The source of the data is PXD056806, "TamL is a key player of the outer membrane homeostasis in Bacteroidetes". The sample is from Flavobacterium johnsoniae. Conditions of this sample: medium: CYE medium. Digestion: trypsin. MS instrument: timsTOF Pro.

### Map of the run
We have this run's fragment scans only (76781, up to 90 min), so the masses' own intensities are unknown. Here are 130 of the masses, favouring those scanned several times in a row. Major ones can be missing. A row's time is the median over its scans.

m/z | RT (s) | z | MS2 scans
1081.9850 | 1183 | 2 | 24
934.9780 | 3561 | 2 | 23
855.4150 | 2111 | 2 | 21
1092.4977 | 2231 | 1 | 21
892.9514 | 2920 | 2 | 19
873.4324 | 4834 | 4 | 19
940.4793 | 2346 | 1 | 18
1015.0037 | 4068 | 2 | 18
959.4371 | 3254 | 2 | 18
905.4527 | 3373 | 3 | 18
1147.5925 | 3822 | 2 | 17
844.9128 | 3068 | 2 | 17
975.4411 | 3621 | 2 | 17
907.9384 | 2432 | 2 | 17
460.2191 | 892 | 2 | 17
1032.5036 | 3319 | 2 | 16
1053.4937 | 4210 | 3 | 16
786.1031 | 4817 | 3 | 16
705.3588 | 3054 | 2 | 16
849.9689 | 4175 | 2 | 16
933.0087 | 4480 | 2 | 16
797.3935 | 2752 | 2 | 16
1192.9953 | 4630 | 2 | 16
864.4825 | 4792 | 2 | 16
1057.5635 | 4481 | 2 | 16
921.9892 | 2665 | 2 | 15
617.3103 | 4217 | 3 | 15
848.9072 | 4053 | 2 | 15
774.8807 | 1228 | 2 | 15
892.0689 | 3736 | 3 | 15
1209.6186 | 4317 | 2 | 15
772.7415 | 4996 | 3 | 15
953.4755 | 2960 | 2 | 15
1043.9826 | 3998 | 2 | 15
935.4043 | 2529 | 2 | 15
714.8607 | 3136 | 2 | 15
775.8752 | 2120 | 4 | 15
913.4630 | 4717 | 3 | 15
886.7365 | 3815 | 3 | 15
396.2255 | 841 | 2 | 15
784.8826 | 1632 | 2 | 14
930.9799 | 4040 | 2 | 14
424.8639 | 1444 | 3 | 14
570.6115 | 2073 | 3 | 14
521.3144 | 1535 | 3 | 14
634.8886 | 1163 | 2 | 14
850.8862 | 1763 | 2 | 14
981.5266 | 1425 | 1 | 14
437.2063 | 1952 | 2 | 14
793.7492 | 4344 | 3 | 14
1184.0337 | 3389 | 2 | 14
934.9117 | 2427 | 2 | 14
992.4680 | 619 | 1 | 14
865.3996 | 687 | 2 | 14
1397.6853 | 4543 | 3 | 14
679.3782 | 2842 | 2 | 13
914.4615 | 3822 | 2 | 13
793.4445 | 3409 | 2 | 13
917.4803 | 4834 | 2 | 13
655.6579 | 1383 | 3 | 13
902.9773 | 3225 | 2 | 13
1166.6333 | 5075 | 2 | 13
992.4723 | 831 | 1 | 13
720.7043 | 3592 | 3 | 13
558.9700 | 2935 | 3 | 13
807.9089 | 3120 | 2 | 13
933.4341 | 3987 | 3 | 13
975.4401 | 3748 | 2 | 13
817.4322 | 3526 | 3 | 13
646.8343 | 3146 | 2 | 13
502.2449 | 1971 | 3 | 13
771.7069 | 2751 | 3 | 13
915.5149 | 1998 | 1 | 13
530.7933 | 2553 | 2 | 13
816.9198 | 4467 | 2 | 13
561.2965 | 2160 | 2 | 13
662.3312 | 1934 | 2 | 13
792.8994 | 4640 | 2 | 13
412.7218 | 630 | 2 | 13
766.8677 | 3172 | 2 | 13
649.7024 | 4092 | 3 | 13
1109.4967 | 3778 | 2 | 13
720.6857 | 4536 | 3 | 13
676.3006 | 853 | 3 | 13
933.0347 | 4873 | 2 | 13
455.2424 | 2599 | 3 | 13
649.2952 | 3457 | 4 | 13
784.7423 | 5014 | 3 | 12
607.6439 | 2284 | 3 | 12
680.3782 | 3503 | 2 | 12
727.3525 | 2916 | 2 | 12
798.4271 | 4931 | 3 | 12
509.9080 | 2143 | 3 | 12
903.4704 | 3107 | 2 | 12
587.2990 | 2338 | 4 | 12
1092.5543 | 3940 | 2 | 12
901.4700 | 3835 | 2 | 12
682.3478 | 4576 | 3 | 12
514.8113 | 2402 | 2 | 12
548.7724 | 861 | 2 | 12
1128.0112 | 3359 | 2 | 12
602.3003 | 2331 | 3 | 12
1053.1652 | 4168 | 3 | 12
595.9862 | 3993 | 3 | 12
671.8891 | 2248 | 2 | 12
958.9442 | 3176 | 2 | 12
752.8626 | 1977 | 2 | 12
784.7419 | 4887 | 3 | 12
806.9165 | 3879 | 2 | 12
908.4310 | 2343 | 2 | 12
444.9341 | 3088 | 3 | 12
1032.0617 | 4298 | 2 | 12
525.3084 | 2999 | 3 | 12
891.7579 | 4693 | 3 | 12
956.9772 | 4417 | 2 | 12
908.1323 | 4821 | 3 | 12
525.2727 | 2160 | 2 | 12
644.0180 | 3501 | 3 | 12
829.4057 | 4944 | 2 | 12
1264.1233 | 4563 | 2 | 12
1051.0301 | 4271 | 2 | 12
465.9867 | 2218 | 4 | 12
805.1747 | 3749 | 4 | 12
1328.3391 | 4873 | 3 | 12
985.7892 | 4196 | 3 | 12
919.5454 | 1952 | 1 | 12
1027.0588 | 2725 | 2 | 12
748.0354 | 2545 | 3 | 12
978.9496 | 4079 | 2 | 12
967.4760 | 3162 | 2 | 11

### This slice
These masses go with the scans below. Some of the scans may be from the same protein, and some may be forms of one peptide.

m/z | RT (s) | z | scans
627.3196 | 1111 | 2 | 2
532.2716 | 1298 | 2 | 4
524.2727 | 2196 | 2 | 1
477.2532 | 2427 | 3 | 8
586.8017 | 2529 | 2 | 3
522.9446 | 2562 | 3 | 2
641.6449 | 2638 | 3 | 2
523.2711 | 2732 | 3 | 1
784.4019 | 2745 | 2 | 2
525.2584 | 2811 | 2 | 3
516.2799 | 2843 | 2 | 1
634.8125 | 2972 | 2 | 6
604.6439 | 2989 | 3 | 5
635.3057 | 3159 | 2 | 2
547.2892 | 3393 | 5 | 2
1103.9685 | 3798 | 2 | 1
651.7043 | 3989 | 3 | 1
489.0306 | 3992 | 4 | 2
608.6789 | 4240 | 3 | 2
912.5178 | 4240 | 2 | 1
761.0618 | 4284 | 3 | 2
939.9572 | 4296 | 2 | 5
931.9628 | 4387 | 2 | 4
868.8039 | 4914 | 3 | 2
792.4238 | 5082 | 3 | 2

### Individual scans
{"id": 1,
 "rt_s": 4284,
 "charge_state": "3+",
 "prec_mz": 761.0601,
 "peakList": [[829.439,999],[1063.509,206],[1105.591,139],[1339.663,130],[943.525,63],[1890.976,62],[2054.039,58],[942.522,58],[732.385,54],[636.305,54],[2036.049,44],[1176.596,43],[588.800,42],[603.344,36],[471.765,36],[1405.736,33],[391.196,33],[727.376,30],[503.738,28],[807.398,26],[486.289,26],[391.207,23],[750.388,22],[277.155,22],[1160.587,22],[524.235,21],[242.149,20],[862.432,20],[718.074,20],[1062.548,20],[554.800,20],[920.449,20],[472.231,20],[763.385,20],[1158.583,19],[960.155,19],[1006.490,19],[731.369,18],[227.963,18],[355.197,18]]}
Explained peaks: {"603.344": "y6", "732.385": "y7", "829.439": "y8", "942.522": "y9", "471.765": "y9++", "1105.591": "y10", "1890.976": "y18", "2054.039": "y19", "391.196": "b3", "636.305": "b6", "1006.490": "b9", "1063.509": "b10", "1176.596": "b11", "1339.663": "b12", "2036.049": "y19-H2O", "731.369": "b7-H2O", "1158.583": "b11-H2O", "242.149": "internal IQ", "277.155": "internal IY", "943.525": "y9 isotope"}
Best candidate: NIYSGTIQEGIYLPEGGTIQK (confidence 99%)
From: Copper-containing nitrite reductase (SAMN05444388_105164, A0A1M5NZE9)

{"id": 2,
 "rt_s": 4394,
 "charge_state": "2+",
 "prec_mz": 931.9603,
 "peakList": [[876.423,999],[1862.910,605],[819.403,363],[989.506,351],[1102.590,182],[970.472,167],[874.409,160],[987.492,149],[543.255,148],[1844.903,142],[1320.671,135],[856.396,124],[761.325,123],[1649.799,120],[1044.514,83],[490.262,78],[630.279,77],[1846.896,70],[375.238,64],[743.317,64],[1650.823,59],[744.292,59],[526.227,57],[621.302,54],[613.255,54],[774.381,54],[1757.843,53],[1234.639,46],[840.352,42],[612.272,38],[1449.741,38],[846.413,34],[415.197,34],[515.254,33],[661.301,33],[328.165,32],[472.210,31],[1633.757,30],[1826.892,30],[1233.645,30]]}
Explained peaks: {"375.238": "y3", "490.262": "y4", "621.302": "y5", "819.403": "y7", "876.423": "y8", "989.506": "y9", "1102.590": "y10", "1233.645": "y11", "1320.671": "y12", "1649.799": "y16", "328.165": "b3", "415.197": "b4", "472.210": "b5", "543.255": "b6", "630.279": "b7", "761.325": "b8", "874.409": "b9", "987.492": "b10", "1044.514": "b11", "526.227": "b6-NH3", "612.272": "b7-H2O", "613.255": "b7-NH3", "743.317": "b8-H2O", "744.292": "b8-NH3", "856.396": "b9-H2O", "970.472": "b10-NH3", "515.254": "a6", "846.413": "a9", "1862.910": "prec"}
Best candidate: NVNSGASMLLGPTMDSLR (confidence 99%)
From: Cystathionine gamma-synthase (Fjoh_2131, A5FI08)

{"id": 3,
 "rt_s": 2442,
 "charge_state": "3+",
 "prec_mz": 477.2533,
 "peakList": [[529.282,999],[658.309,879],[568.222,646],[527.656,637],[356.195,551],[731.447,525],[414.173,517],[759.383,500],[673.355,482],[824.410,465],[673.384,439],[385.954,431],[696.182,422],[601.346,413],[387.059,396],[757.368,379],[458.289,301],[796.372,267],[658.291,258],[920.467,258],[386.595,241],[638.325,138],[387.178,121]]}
Explained peaks: {"673.355": "y5", "529.282": "b5", "658.309": "b6"}
Best candidate: TRVGDEVEFHLK (confidence 90%)
From: Copper-containing nitrite reductase (SAMN05444388_105164, A0A1M5NZE9)

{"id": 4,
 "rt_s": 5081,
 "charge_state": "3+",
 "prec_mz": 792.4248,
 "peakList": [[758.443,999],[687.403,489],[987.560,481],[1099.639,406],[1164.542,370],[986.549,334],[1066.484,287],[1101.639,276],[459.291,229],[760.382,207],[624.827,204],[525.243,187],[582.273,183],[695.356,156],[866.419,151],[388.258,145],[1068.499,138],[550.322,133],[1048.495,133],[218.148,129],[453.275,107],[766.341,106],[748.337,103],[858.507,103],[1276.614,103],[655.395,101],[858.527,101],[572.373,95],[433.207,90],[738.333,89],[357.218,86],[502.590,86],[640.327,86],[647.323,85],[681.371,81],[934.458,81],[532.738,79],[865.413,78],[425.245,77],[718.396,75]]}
Explained peaks: {"218.148": "y2", "388.258": "y4", "459.291": "y5", "572.373": "y6", "687.403": "y7", "758.443": "y8", "986.549": "y10", "1099.639": "y11", "550.322": "y11++", "655.395": "y13++", "766.341": "b6", "865.413": "b7", "1066.484": "b9", "1276.614": "b11", "748.337": "b6-H2O", "1048.495": "b9-H2O"}
Best candidate: VLYC[+57.0215]ETVSNPLLEVADIAGLAK (confidence 99%)
From: Cystathionine gamma-synthase (Fjoh_2131, A5FI08)

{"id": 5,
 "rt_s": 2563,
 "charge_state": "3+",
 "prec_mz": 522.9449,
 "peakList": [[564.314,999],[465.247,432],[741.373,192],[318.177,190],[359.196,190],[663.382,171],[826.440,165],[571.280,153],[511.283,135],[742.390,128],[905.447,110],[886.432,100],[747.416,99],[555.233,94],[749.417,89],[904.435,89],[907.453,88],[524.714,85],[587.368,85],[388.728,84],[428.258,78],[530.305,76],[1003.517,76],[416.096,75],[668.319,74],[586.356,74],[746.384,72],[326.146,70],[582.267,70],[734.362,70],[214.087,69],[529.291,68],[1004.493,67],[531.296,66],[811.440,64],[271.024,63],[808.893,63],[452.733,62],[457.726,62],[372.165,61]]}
Explained peaks: {"318.177": "y3", "465.247": "y4", "564.314": "y5", "663.382": "y6", "826.440": "y7", "428.258": "b4", "529.291": "b5", "741.373": "b7", "904.435": "b8", "452.733": "b8++", "1003.517": "b9", "511.283": "b5-H2O", "886.432": "b8-H2O"}
Best candidate: AVKETPDYVVFNGK (confidence 99%)
From: Copper-containing nitrite reductase (SAMN05444388_105164, A0A1M5NZE9)

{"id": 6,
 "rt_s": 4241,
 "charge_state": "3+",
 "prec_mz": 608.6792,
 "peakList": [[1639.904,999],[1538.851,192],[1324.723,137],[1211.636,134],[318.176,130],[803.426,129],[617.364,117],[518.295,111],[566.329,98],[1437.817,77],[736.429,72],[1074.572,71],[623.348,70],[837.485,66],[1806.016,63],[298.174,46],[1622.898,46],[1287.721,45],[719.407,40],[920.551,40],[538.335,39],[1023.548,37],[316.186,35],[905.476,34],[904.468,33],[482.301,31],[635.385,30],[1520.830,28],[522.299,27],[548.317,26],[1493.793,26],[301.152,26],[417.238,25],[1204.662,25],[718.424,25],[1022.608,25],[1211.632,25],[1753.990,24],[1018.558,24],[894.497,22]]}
Explained peaks: {"318.176": "y3", "417.238": "y4", "518.295": "y5", "617.364": "y6", "803.426": "y8", "904.468": "y9", "1074.572": "y11", "1211.636": "y12", "1324.723": "y13", "1437.817": "y14", "719.407": "y14++", "1538.851": "y15", "1639.904": "y16", "920.551": "b9", "301.152": "y3-NH3", "1520.830": "y15-H2O", "1622.898": "y16-NH3", "482.301": "b5-H2O", "298.174": "internal ITT-H2O", "316.186": "internal ITT", "905.476": "y9 isotope"}
Best candidate: AITTILHGLTGEVTVNGK (confidence 99%)
From: Copper-containing nitrite reductase (SAMN05444388_105164, A0A1M5NZE9)

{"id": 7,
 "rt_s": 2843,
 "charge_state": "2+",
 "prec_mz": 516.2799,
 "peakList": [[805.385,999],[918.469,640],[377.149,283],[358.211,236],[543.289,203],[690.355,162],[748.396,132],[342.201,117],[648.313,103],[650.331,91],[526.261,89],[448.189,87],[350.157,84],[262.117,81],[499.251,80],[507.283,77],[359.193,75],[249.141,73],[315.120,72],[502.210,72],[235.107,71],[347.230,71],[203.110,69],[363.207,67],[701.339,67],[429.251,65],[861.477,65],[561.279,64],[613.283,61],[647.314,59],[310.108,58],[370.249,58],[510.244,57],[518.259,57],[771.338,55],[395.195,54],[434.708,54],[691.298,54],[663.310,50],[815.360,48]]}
Explained peaks: {"358.211": "y3", "429.251": "y4", "543.289": "y5", "690.355": "y6", "805.385": "y7", "918.469": "y8", "342.201": "b3", "526.261": "y5-NH3", "507.283": "prec-H2O++", "262.117": "internal FN", "377.149": "internal DFN"}
Best candidate: LLDFNANPK (confidence 99%)
From: Hydrolase (BKM63_13185, A0A1J7BS94)

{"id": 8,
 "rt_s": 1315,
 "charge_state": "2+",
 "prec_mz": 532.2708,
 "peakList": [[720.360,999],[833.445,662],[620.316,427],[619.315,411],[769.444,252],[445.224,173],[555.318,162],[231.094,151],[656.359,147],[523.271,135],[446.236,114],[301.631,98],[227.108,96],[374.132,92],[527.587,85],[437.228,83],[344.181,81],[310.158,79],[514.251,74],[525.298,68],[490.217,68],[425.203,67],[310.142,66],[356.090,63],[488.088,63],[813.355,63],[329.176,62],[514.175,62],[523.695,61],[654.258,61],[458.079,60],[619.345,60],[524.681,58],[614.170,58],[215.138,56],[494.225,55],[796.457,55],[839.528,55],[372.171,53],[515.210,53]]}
Explained peaks: {"619.315": "y5", "310.158": "y5++", "720.360": "y6", "833.445": "y7", "231.094": "b2", "344.181": "b3", "445.224": "b4", "656.359": "y6-CH4SO", "769.444": "y7-CH4SO", "523.271": "prec-H2O++", "215.138": "internal IT"}
Best candidate: TEITPEM[+15.9949]VK (confidence 90%)
From: Copper-containing nitrite reductase (SAMN05444388_105164, A0A1M5NZE9)

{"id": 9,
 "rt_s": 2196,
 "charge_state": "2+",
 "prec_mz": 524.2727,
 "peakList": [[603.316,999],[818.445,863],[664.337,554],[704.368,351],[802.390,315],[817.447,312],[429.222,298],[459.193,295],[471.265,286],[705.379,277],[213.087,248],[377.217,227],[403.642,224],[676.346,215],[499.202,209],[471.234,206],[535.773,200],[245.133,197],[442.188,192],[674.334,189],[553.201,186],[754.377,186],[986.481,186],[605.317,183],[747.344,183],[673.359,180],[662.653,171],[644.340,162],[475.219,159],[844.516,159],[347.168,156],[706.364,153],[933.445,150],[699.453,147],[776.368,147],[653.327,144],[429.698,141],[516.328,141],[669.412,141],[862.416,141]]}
Against scan 8, this peptide measures about 16.00 Da lighter. Shifted by that mass: scan 8's y5 to 603.316, y6 to 704.368, y7 to 817.447.
Explained peaks: {"377.217": "y3", "603.316": "y5", "704.368": "y6", "817.447": "y7", "213.087": "b2-H2O", "653.327": "b6-H2O", "459.193": "internal TPEM"}
Best candidate: TEITPEMVK (confidence 99%)
From: Copper-containing nitrite reductase (SAMN05444388_105164, A0A1M5NZE9)

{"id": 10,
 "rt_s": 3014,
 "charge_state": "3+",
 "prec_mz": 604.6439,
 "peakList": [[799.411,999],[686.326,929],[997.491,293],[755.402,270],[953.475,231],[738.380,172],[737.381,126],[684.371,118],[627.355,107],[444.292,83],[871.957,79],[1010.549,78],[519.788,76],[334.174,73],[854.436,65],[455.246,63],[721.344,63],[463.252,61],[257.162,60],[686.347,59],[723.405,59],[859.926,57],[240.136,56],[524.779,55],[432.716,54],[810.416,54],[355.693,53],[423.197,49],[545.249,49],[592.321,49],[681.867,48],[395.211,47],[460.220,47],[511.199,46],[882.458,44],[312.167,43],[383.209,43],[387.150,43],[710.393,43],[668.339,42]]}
Explained peaks: -
Best candidate: unidentified

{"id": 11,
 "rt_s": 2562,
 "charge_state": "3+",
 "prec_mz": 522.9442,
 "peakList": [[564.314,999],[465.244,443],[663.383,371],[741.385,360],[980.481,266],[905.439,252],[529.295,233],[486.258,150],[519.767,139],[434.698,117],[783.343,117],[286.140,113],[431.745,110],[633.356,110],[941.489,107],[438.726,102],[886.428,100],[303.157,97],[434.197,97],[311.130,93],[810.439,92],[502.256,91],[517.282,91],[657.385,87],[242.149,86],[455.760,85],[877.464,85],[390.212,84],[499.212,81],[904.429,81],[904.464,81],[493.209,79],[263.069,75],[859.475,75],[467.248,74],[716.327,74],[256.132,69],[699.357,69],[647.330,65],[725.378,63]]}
The same precursor as scan 5 and at about the same time. The peaks in common include that scan's b5, b7, b8, y4, y5 and y6.
Explained peaks: {"465.244": "y4", "564.314": "y5", "663.383": "y6", "941.489": "y8", "519.767": "y9++", "529.295": "b5", "741.385": "b7", "904.429": "b8", "502.256": "b9++", "886.428": "b8-H2O"}
Best candidate: AVKETPDYVVFNGK (confidence 90%)
From: Copper-containing nitrite reductase (SAMN05444388_105164, A0A1M5NZE9)

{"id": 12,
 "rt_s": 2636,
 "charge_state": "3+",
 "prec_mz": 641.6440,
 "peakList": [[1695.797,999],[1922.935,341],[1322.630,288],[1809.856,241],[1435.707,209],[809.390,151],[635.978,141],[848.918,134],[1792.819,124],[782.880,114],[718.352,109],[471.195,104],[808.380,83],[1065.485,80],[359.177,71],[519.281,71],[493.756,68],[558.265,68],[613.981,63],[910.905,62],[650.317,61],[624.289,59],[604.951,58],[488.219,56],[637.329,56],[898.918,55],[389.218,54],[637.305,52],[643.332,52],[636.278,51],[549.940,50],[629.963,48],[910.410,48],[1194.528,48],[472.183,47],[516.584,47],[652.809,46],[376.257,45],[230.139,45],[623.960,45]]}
Explained peaks: {"519.281": "y5", "650.317": "y6", "808.380": "y8", "1065.485": "y10", "1194.528": "y11", "1322.630": "y12", "1435.707": "y13", "718.352": "y13++", "782.880": "y14++", "1695.797": "y15", "1809.856": "y16", "359.177": "b3", "488.219": "b4", "493.756": "b8++", "558.265": "b9++", "637.305": "b11++", "652.809": "y12-H2O++", "1792.819": "y16-NH3", "471.195": "b4-NH3", "635.978": "prec-NH3+++"}
Best candidate: LNMEIKEQEGTMTDGVK (confidence 99%)
From: Copper-containing nitrite reductase (SAMN05444388_105164, A0A1M5NZE9)

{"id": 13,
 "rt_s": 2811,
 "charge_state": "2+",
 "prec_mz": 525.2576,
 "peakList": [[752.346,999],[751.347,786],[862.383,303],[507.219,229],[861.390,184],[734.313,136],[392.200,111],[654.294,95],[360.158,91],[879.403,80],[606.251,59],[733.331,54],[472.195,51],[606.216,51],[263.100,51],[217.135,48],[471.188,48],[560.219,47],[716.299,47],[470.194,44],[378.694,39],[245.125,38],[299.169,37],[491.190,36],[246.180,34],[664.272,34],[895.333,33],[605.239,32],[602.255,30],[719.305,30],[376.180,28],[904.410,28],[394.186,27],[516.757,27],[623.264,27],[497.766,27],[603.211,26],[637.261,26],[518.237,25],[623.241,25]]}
Explained peaks: {"392.200": "y3", "507.219": "y4", "654.294": "y5", "751.347": "y6", "376.180": "y6++", "879.403": "y7", "299.169": "b3", "637.261": "y5-NH3", "733.331": "y6-H2O", "734.313": "y6-NH3", "861.390": "y7-H2O", "862.383": "y7-NH3", "360.158": "internal PFD", "605.239": "internal PFDMN"}
Best candidate: GLQPFDMNK (confidence 99%)
From: Copper-containing nitrite reductase (SAMN05444388_105164, A0A1M5NZE9)

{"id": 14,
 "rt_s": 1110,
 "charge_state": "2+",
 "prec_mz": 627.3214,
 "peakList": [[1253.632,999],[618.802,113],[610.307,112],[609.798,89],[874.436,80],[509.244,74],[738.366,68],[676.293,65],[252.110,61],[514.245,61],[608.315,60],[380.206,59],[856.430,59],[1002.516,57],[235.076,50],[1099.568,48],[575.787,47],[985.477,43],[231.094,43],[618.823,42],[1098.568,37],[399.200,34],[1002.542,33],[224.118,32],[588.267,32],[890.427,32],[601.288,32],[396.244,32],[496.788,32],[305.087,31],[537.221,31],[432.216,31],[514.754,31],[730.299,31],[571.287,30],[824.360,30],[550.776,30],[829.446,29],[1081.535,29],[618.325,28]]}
Explained peaks: {"874.436": "y7", "1002.516": "y8", "252.110": "b2", "380.206": "b3", "509.244": "b4", "608.315": "b5", "856.430": "b7", "985.477": "b8", "1098.568": "b9", "738.366": "b6-NH3", "1081.535": "b9-NH3", "224.118": "a2", "618.802": "prec-NH3++", "1253.632": "prec", "1099.568": "b9 isotope"}
Best candidate: NHKEVFTEIH (confidence 99%)
From: Cystathionine gamma-synthase (Fjoh_2131, A5FI08)

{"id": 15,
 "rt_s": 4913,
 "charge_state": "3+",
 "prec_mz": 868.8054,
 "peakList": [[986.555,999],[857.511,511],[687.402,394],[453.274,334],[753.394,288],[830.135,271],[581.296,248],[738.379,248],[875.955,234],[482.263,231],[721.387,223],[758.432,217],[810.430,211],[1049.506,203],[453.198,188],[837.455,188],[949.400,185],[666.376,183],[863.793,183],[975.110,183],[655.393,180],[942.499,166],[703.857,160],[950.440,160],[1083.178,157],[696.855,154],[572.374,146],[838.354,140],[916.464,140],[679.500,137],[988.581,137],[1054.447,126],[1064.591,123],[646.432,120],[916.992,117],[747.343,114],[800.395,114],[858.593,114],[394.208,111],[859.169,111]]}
Against scan 4, the neutral mass is about 229.14 Da heavier. The peaks in common include scan 4's y6, y7, y8, y10 and y13++.
Explained peaks: {"572.374": "y6", "687.402": "y7", "758.432": "y8", "857.511": "y9", "986.555": "y10", "655.393": "y13++", "696.855": "b12++", "753.394": "b13++", "453.274": "internal PLLE"}
Best candidate: TKVLYC[+57.0215]ETVSNPLLEVADIAGLAK (confidence 90%)
From: Cystathionine gamma-synthase (Fjoh_2131, A5FI08)

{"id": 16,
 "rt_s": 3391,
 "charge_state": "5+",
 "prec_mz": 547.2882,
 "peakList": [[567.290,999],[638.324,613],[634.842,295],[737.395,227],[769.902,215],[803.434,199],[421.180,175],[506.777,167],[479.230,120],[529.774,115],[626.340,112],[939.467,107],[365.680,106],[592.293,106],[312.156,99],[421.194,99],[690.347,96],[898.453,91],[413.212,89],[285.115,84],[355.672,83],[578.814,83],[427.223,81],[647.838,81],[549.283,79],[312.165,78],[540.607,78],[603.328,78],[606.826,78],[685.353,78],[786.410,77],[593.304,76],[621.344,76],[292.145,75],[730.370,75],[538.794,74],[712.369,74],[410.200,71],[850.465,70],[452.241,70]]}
Explained peaks: {"413.212": "y3", "567.290": "y5", "638.324": "y6", "737.395": "y7", "850.465": "y8", "690.347": "b6", "803.434": "b7", "634.842": "b12++", "898.453": "b19++", "549.283": "y5-H2O", "786.410": "b7-NH3", "626.340": "b12-NH3++", "421.180": "internal PGHE"}
Best candidate: LPHNIDLHAVTGPGGGATSSLVAPGHEK (confidence 90%)
From: Copper-containing nitrite reductase (SAMN05444388_105164, A0A1M5NZE9)

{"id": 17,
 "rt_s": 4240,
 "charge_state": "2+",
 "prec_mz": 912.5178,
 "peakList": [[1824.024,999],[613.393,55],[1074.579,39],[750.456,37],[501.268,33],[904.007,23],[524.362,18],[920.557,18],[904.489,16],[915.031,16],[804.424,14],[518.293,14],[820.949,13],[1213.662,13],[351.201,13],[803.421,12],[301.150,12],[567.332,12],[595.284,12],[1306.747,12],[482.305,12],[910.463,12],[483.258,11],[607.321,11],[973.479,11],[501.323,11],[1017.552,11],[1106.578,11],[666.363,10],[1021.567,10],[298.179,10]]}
The same neutral mass as scan 6, at another charge and at about the same time. Recurring here: that scan's b9, y5, y8, y9 and y11.
Explained peaks: {"518.293": "y5", "803.421": "y8", "904.489": "y9", "1017.552": "y10", "1074.579": "y11", "613.393": "b6", "750.456": "b7", "920.557": "b9", "1306.747": "b13", "301.150": "y3-NH3", "501.268": "y5-NH3", "482.305": "b5-H2O", "904.007": "prec-NH3++", "1824.024": "prec"}
Best candidate: AITTILHGLTGEVTVNGK (confidence 90%)
From: Copper-containing nitrite reductase (SAMN05444388_105164, A0A1M5NZE9)

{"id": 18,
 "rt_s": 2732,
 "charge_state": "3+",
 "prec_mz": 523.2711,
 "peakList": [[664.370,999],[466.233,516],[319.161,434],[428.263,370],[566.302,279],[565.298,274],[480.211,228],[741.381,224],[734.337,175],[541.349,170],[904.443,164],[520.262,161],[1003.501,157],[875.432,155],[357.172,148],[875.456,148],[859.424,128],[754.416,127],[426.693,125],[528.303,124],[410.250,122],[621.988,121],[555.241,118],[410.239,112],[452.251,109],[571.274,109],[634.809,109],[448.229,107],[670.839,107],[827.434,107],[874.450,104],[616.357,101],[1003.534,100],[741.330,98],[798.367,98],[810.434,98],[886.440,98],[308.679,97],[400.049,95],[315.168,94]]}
Compared with scan 5, this peptide measures about 0.98 Da heavier. Shared peaks include scan 5's b7, b8 and b9. Moved by the same mass: scan 5's y3 to 319.161, y4 to 466.233, y5 to 565.298, y6 to 664.370, y7 to 827.434.
Explained peaks: {"319.161": "y3", "466.233": "y4", "565.298": "y5", "664.370": "y6", "827.434": "y7", "520.262": "y9++", "741.381": "b7", "904.443": "b8", "1003.501": "b9", "410.239": "b4-H2O", "886.440": "b8-H2O"}
Best candidate: AVKETPDYVVFN[+0.9840]GK (confidence 85%)
From: Copper-containing nitrite reductase (SAMN05444388_105164, A0A1M5NZE9)

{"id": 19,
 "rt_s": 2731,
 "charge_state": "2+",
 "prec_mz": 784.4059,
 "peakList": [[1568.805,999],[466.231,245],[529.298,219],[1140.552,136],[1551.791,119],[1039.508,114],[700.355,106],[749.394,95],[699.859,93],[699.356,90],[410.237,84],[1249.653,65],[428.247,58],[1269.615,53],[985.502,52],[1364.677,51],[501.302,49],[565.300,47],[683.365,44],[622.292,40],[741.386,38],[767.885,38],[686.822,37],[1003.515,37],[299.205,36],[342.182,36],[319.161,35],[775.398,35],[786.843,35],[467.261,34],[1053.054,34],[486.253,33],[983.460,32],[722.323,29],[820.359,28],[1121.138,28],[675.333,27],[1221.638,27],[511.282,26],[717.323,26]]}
Same neutral mass as scan 18, at another charge and at about the same time. The peaks in common include scan 18's b7, b9, y3, y4 and y5.
Explained peaks: {"319.161": "y3", "466.231": "y4", "565.300": "y5", "1039.508": "y9", "1140.552": "y10", "1269.615": "y11", "699.356": "y12++", "299.205": "b3", "428.247": "b4", "529.298": "b5", "741.386": "b7", "1003.515": "b9", "1249.653": "b11", "1364.677": "b12", "410.237": "b4-H2O", "511.282": "b5-H2O", "985.502": "b9-H2O", "501.302": "a5", "775.398": "prec-H2O++", "699.859": "y12++ isotope", "700.355": "y12++ 2nd isotope"}
Best candidate: AVKETPDYVVFN[+0.9840]GK (confidence 99%)
From: Copper-containing nitrite reductase (SAMN05444388_105164, A0A1M5NZE9)

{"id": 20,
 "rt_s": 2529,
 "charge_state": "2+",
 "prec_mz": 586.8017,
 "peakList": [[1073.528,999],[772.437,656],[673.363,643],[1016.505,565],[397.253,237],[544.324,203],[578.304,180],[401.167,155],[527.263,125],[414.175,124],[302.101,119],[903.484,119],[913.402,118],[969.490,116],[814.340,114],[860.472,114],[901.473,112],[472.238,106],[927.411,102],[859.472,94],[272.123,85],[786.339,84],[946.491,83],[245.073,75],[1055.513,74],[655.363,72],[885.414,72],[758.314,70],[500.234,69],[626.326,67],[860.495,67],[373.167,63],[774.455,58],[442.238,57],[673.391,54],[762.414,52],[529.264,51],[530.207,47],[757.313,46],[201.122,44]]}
Explained peaks: {"397.253": "y3", "544.324": "y4", "673.363": "y5", "772.437": "y6", "901.473": "y7", "1016.505": "y8", "1073.528": "y9", "272.123": "b3", "401.167": "b4", "500.234": "b5", "913.402": "b8", "655.363": "y5-H2O", "442.238": "y7-H2O++", "1055.513": "y9-H2O", "472.238": "a5", "414.175": "internal EFH", "527.263": "internal EFHL"}
Best candidate: VGDEVEFHLK (confidence 99%)
From: Copper-containing nitrite reductase (SAMN05444388_105164, A0A1M5NZE9)

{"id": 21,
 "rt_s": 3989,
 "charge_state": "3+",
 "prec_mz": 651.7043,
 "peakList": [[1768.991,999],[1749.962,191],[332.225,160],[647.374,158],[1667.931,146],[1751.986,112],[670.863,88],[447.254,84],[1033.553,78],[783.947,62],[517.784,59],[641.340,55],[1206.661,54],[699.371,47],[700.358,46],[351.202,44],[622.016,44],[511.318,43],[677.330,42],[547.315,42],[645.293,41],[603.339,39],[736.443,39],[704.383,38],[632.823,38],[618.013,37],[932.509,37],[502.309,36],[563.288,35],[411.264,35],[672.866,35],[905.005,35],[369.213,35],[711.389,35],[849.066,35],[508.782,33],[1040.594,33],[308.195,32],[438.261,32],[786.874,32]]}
Against scan 17, the neutral mass is about 129.07 Da heavier. Shifted by that mass: scan 17's y5 to 647.374 (y6 here), y8 to 932.509 (y9 here), y9 to 1033.553 (y10 here).
Explained peaks: {"332.225": "y3", "447.254": "y4", "647.374": "y6", "932.509": "y9", "1033.553": "y10", "670.863": "y13++", "783.947": "y15++", "1667.931": "y16", "1768.991": "y17", "704.383": "b14++", "1751.986": "y17-NH3", "369.213": "b4-H2O", "502.309": "b10-H2O++"}
Best candidate: AITTILHGLTGEVTVN[+0.9840]GKK (confidence 95%)
From: Copper-containing nitrite reductase (SAMN05444388_105164, A0A1M5NZE9)

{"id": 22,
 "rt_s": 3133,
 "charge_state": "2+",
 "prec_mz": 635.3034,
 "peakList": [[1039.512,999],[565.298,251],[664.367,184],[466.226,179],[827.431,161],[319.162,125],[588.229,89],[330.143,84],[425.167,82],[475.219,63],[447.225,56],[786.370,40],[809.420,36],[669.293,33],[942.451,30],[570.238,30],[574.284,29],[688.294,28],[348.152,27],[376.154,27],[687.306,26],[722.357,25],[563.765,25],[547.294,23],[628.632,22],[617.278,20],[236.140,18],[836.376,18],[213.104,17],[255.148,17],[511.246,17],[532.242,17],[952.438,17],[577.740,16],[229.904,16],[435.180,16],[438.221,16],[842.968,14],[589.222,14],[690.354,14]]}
Relative to scan 18, the neutral mass is about 298.20 Da lighter. The peaks in common include scan 18's y3, y4, y5, y6 and y7.
Explained peaks: {"319.162": "y3", "466.226": "y4", "565.298": "y5", "664.367": "y6", "827.431": "y7", "942.451": "y8", "1039.512": "y9", "511.246": "y9-H2O++", "425.167": "b4-H2O", "588.229": "b5-H2O", "687.306": "b6-H2O", "786.370": "b7-H2O", "475.219": "internal PDYV", "574.284": "internal PDYVV"}
Best candidate: ETPDYVVFN[+0.9840]GK (confidence 95%)
From: Copper-containing nitrite reductase (SAMN05444388_105164, A0A1M5NZE9)

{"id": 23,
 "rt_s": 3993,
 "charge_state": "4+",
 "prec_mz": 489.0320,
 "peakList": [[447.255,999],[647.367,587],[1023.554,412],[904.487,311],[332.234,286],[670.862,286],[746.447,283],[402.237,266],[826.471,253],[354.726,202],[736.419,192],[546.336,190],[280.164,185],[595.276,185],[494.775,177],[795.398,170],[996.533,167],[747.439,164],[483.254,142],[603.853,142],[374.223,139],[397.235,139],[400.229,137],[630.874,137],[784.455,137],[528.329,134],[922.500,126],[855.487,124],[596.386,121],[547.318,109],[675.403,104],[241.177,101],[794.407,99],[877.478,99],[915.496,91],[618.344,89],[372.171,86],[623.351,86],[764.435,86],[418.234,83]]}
The same neutral mass as scan 21, at another charge and at about the same time. Recurring here: that scan's y3, y4, y6 and y13++.
Explained peaks: {"332.234": "y3", "447.255": "y4", "647.367": "y6", "746.447": "y7", "670.862": "y13++", "915.496": "y9-NH3"}
Best candidate: AITTILHGLTGEVTVN[+0.9840]GKK (confidence 65%)
From: Copper-containing nitrite reductase (SAMN05444388_105164, A0A1M5NZE9), if the peptide is right

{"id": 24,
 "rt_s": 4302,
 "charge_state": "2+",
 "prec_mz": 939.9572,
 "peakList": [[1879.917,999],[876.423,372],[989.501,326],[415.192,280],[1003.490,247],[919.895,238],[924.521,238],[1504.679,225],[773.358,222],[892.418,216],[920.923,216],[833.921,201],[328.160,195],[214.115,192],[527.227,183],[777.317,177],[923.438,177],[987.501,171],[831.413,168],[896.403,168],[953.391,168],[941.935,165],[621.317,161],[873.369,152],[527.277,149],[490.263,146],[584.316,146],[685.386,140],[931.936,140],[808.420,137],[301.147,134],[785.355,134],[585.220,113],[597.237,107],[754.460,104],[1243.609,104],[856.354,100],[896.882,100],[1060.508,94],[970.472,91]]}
Compared with scan 2, this peptide measures about 15.99 Da heavier. Recurring here: scan 2's b3, b4, y4, y8 and y9. Moved by the same mass: scan 2's b8 to 777.317, b10 to 1003.490, b11 to 1060.508.
Explained peaks: {"490.263": "y4", "876.423": "y8", "989.501": "y9", "214.115": "b2", "328.160": "b3", "415.192": "b4", "777.317": "b8", "1003.490": "b10", "1060.508": "b11", "1504.679": "b15", "873.369": "b9-NH3", "301.147": "internal VNS"}
Best candidate: NVNSGASM[+15.9949]LLGPTMDSLR (confidence 99%)
From: Cystathionine gamma-synthase (Fjoh_2131, A5FI08)

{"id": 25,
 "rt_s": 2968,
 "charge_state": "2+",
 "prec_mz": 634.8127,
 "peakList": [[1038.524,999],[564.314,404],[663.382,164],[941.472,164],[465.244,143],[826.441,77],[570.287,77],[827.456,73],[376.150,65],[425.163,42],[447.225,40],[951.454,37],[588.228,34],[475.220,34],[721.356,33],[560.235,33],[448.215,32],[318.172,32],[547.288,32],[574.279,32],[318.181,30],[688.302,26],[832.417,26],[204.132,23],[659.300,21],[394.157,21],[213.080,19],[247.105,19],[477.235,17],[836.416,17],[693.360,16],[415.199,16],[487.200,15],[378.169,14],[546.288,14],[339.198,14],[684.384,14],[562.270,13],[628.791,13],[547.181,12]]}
Compared with scan 22, this peptide measures about 0.98 Da lighter. Moved by the same mass: scan 22's y3 to 318.181, y4 to 465.244, y5 to 564.314, y6 to 663.382, y7 to 826.441.
Explained peaks: {"204.132": "y2", "318.181": "y3", "465.244": "y4", "564.314": "y5", "663.382": "y6", "826.441": "y7", "941.472": "y8", "1038.524": "y9", "570.287": "y10++", "951.454": "b8", "448.215": "y4-NH3", "547.288": "y5-NH3", "425.163": "b4-H2O", "588.228": "b5-H2O", "376.150": "internal PDY", "378.169": "internal DYV", "475.220": "internal PDYV", "477.235": "internal DYVV", "721.356": "internal PDYVVF"}
Best candidate: ETPDYVVFNGK (confidence 99%)
From: Copper-containing nitrite reductase (SAMN05444388_105164, A0A1M5NZE9)

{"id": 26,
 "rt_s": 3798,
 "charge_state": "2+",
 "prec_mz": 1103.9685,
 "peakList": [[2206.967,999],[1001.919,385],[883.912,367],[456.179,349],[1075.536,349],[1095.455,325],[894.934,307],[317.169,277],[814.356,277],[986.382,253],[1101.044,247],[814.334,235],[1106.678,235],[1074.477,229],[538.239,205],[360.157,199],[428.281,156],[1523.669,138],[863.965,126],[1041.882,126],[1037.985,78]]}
Explained peaks: {"1074.477": "y9", "456.179": "b3", "814.334": "b6", "986.382": "b8", "1095.455": "prec-NH3++"}
Best candidate: EYYVMQGDFYTQGEYGEK (confidence 60%)
From: Copper-containing nitrite reductase (SAMN05444388_105164, A0A1M5NZE9), if the peptide is right

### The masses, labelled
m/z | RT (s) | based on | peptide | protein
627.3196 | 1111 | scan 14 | NHKEVFTEIH | Cystathionine gamma-synthase (A5FI08)
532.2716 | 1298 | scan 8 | TEITPEM[+15.9949]VK | Copper-containing nitrite reductase (A0A1M5NZE9)
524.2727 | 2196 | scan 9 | TEITPEMVK | Copper-containing nitrite reductase (A0A1M5NZE9)
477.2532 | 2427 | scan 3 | TRVGDEVEFHLK | Copper-containing nitrite reductase (A0A1M5NZE9)
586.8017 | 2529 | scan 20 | VGDEVEFHLK | Copper-containing nitrite reductase (A0A1M5NZE9)
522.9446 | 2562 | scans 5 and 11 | AVKETPDYVVFNGK | Copper-containing nitrite reductase (A0A1M5NZE9)
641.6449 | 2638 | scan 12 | LNMEIKEQEGTMTDGVK | Copper-containing nitrite reductase (A0A1M5NZE9)
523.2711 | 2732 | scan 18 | AVKETPDYVVFN[+0.9840]GK | Copper-containing nitrite reductase (A0A1M5NZE9)
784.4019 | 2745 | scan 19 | AVKETPDYVVFN[+0.9840]GK | Copper-containing nitrite reductase (A0A1M5NZE9)
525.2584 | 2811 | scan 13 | GLQPFDMNK | Copper-containing nitrite reductase (A0A1M5NZE9)
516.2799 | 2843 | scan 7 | LLDFNANPK | Hydrolase (A0A1J7BS94)
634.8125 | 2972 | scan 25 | ETPDYVVFNGK | Copper-containing nitrite reductase (A0A1M5NZE9)
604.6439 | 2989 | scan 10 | unknown | -
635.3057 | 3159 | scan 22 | ETPDYVVFN[+0.9840]GK | Copper-containing nitrite reductase (A0A1M5NZE9)
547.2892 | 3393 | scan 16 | LPHNIDLHAVTGPGGGATSSLVAPGHEK | Copper-containing nitrite reductase (A0A1M5NZE9)
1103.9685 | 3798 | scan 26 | EYYVMQGDFYTQGEYGEK (uncertain) | Copper-containing nitrite reductase (A0A1M5NZE9), if the peptide is right
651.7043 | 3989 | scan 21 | AITTILHGLTGEVTVN[+0.9840]GKK | Copper-containing nitrite reductase (A0A1M5NZE9)
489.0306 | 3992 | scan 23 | AITTILHGLTGEVTVN[+0.9840]GKK (uncertain) | Copper-containing nitrite reductase (A0A1M5NZE9), if the peptide is right
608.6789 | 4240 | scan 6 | AITTILHGLTGEVTVNGK | Copper-containing nitrite reductase (A0A1M5NZE9)
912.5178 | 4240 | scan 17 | AITTILHGLTGEVTVNGK | Copper-containing nitrite reductase (A0A1M5NZE9)
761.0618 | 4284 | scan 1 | NIYSGTIQEGIYLPEGGTIQK | Copper-containing nitrite reductase (A0A1M5NZE9)
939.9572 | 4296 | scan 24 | NVNSGASM[+15.9949]LLGPTMDSLR | Cystathionine gamma-synthase (A5FI08)
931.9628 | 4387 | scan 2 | NVNSGASMLLGPTMDSLR | Cystathionine gamma-synthase (A5FI08)
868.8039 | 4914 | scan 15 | TKVLYC[+57.0215]ETVSNPLLEVADIAGLAK | Cystathionine gamma-synthase (A5FI08)
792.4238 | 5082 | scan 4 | VLYC[+57.0215]ETVSNPLLEVADIAGLAK | Cystathionine gamma-synthase (A5FI08)

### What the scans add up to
- Scans 1, 3, 5, 6, 8, 9, 11, 12, 13, 16, 17, 18, 19, 20, 21, 22 and 25: 11 peptides of Copper-containing nitrite reductase (SAMN05444388_105164, A0A1M5NZE9). These scans cover residues 66-82, 99-110, 117-144, 209-231, 337-357, 419-437 and 468-476 of its 479 residues. Scans 23 and 26 may belong here too.
- Scans 2, 4, 14, 15 and 24: 4 peptides of Cystathionine gamma-synthase (Fjoh_2131, A5FI08). These scans cover residues 146-169, 230-247 and 405-414 of its 414 residues.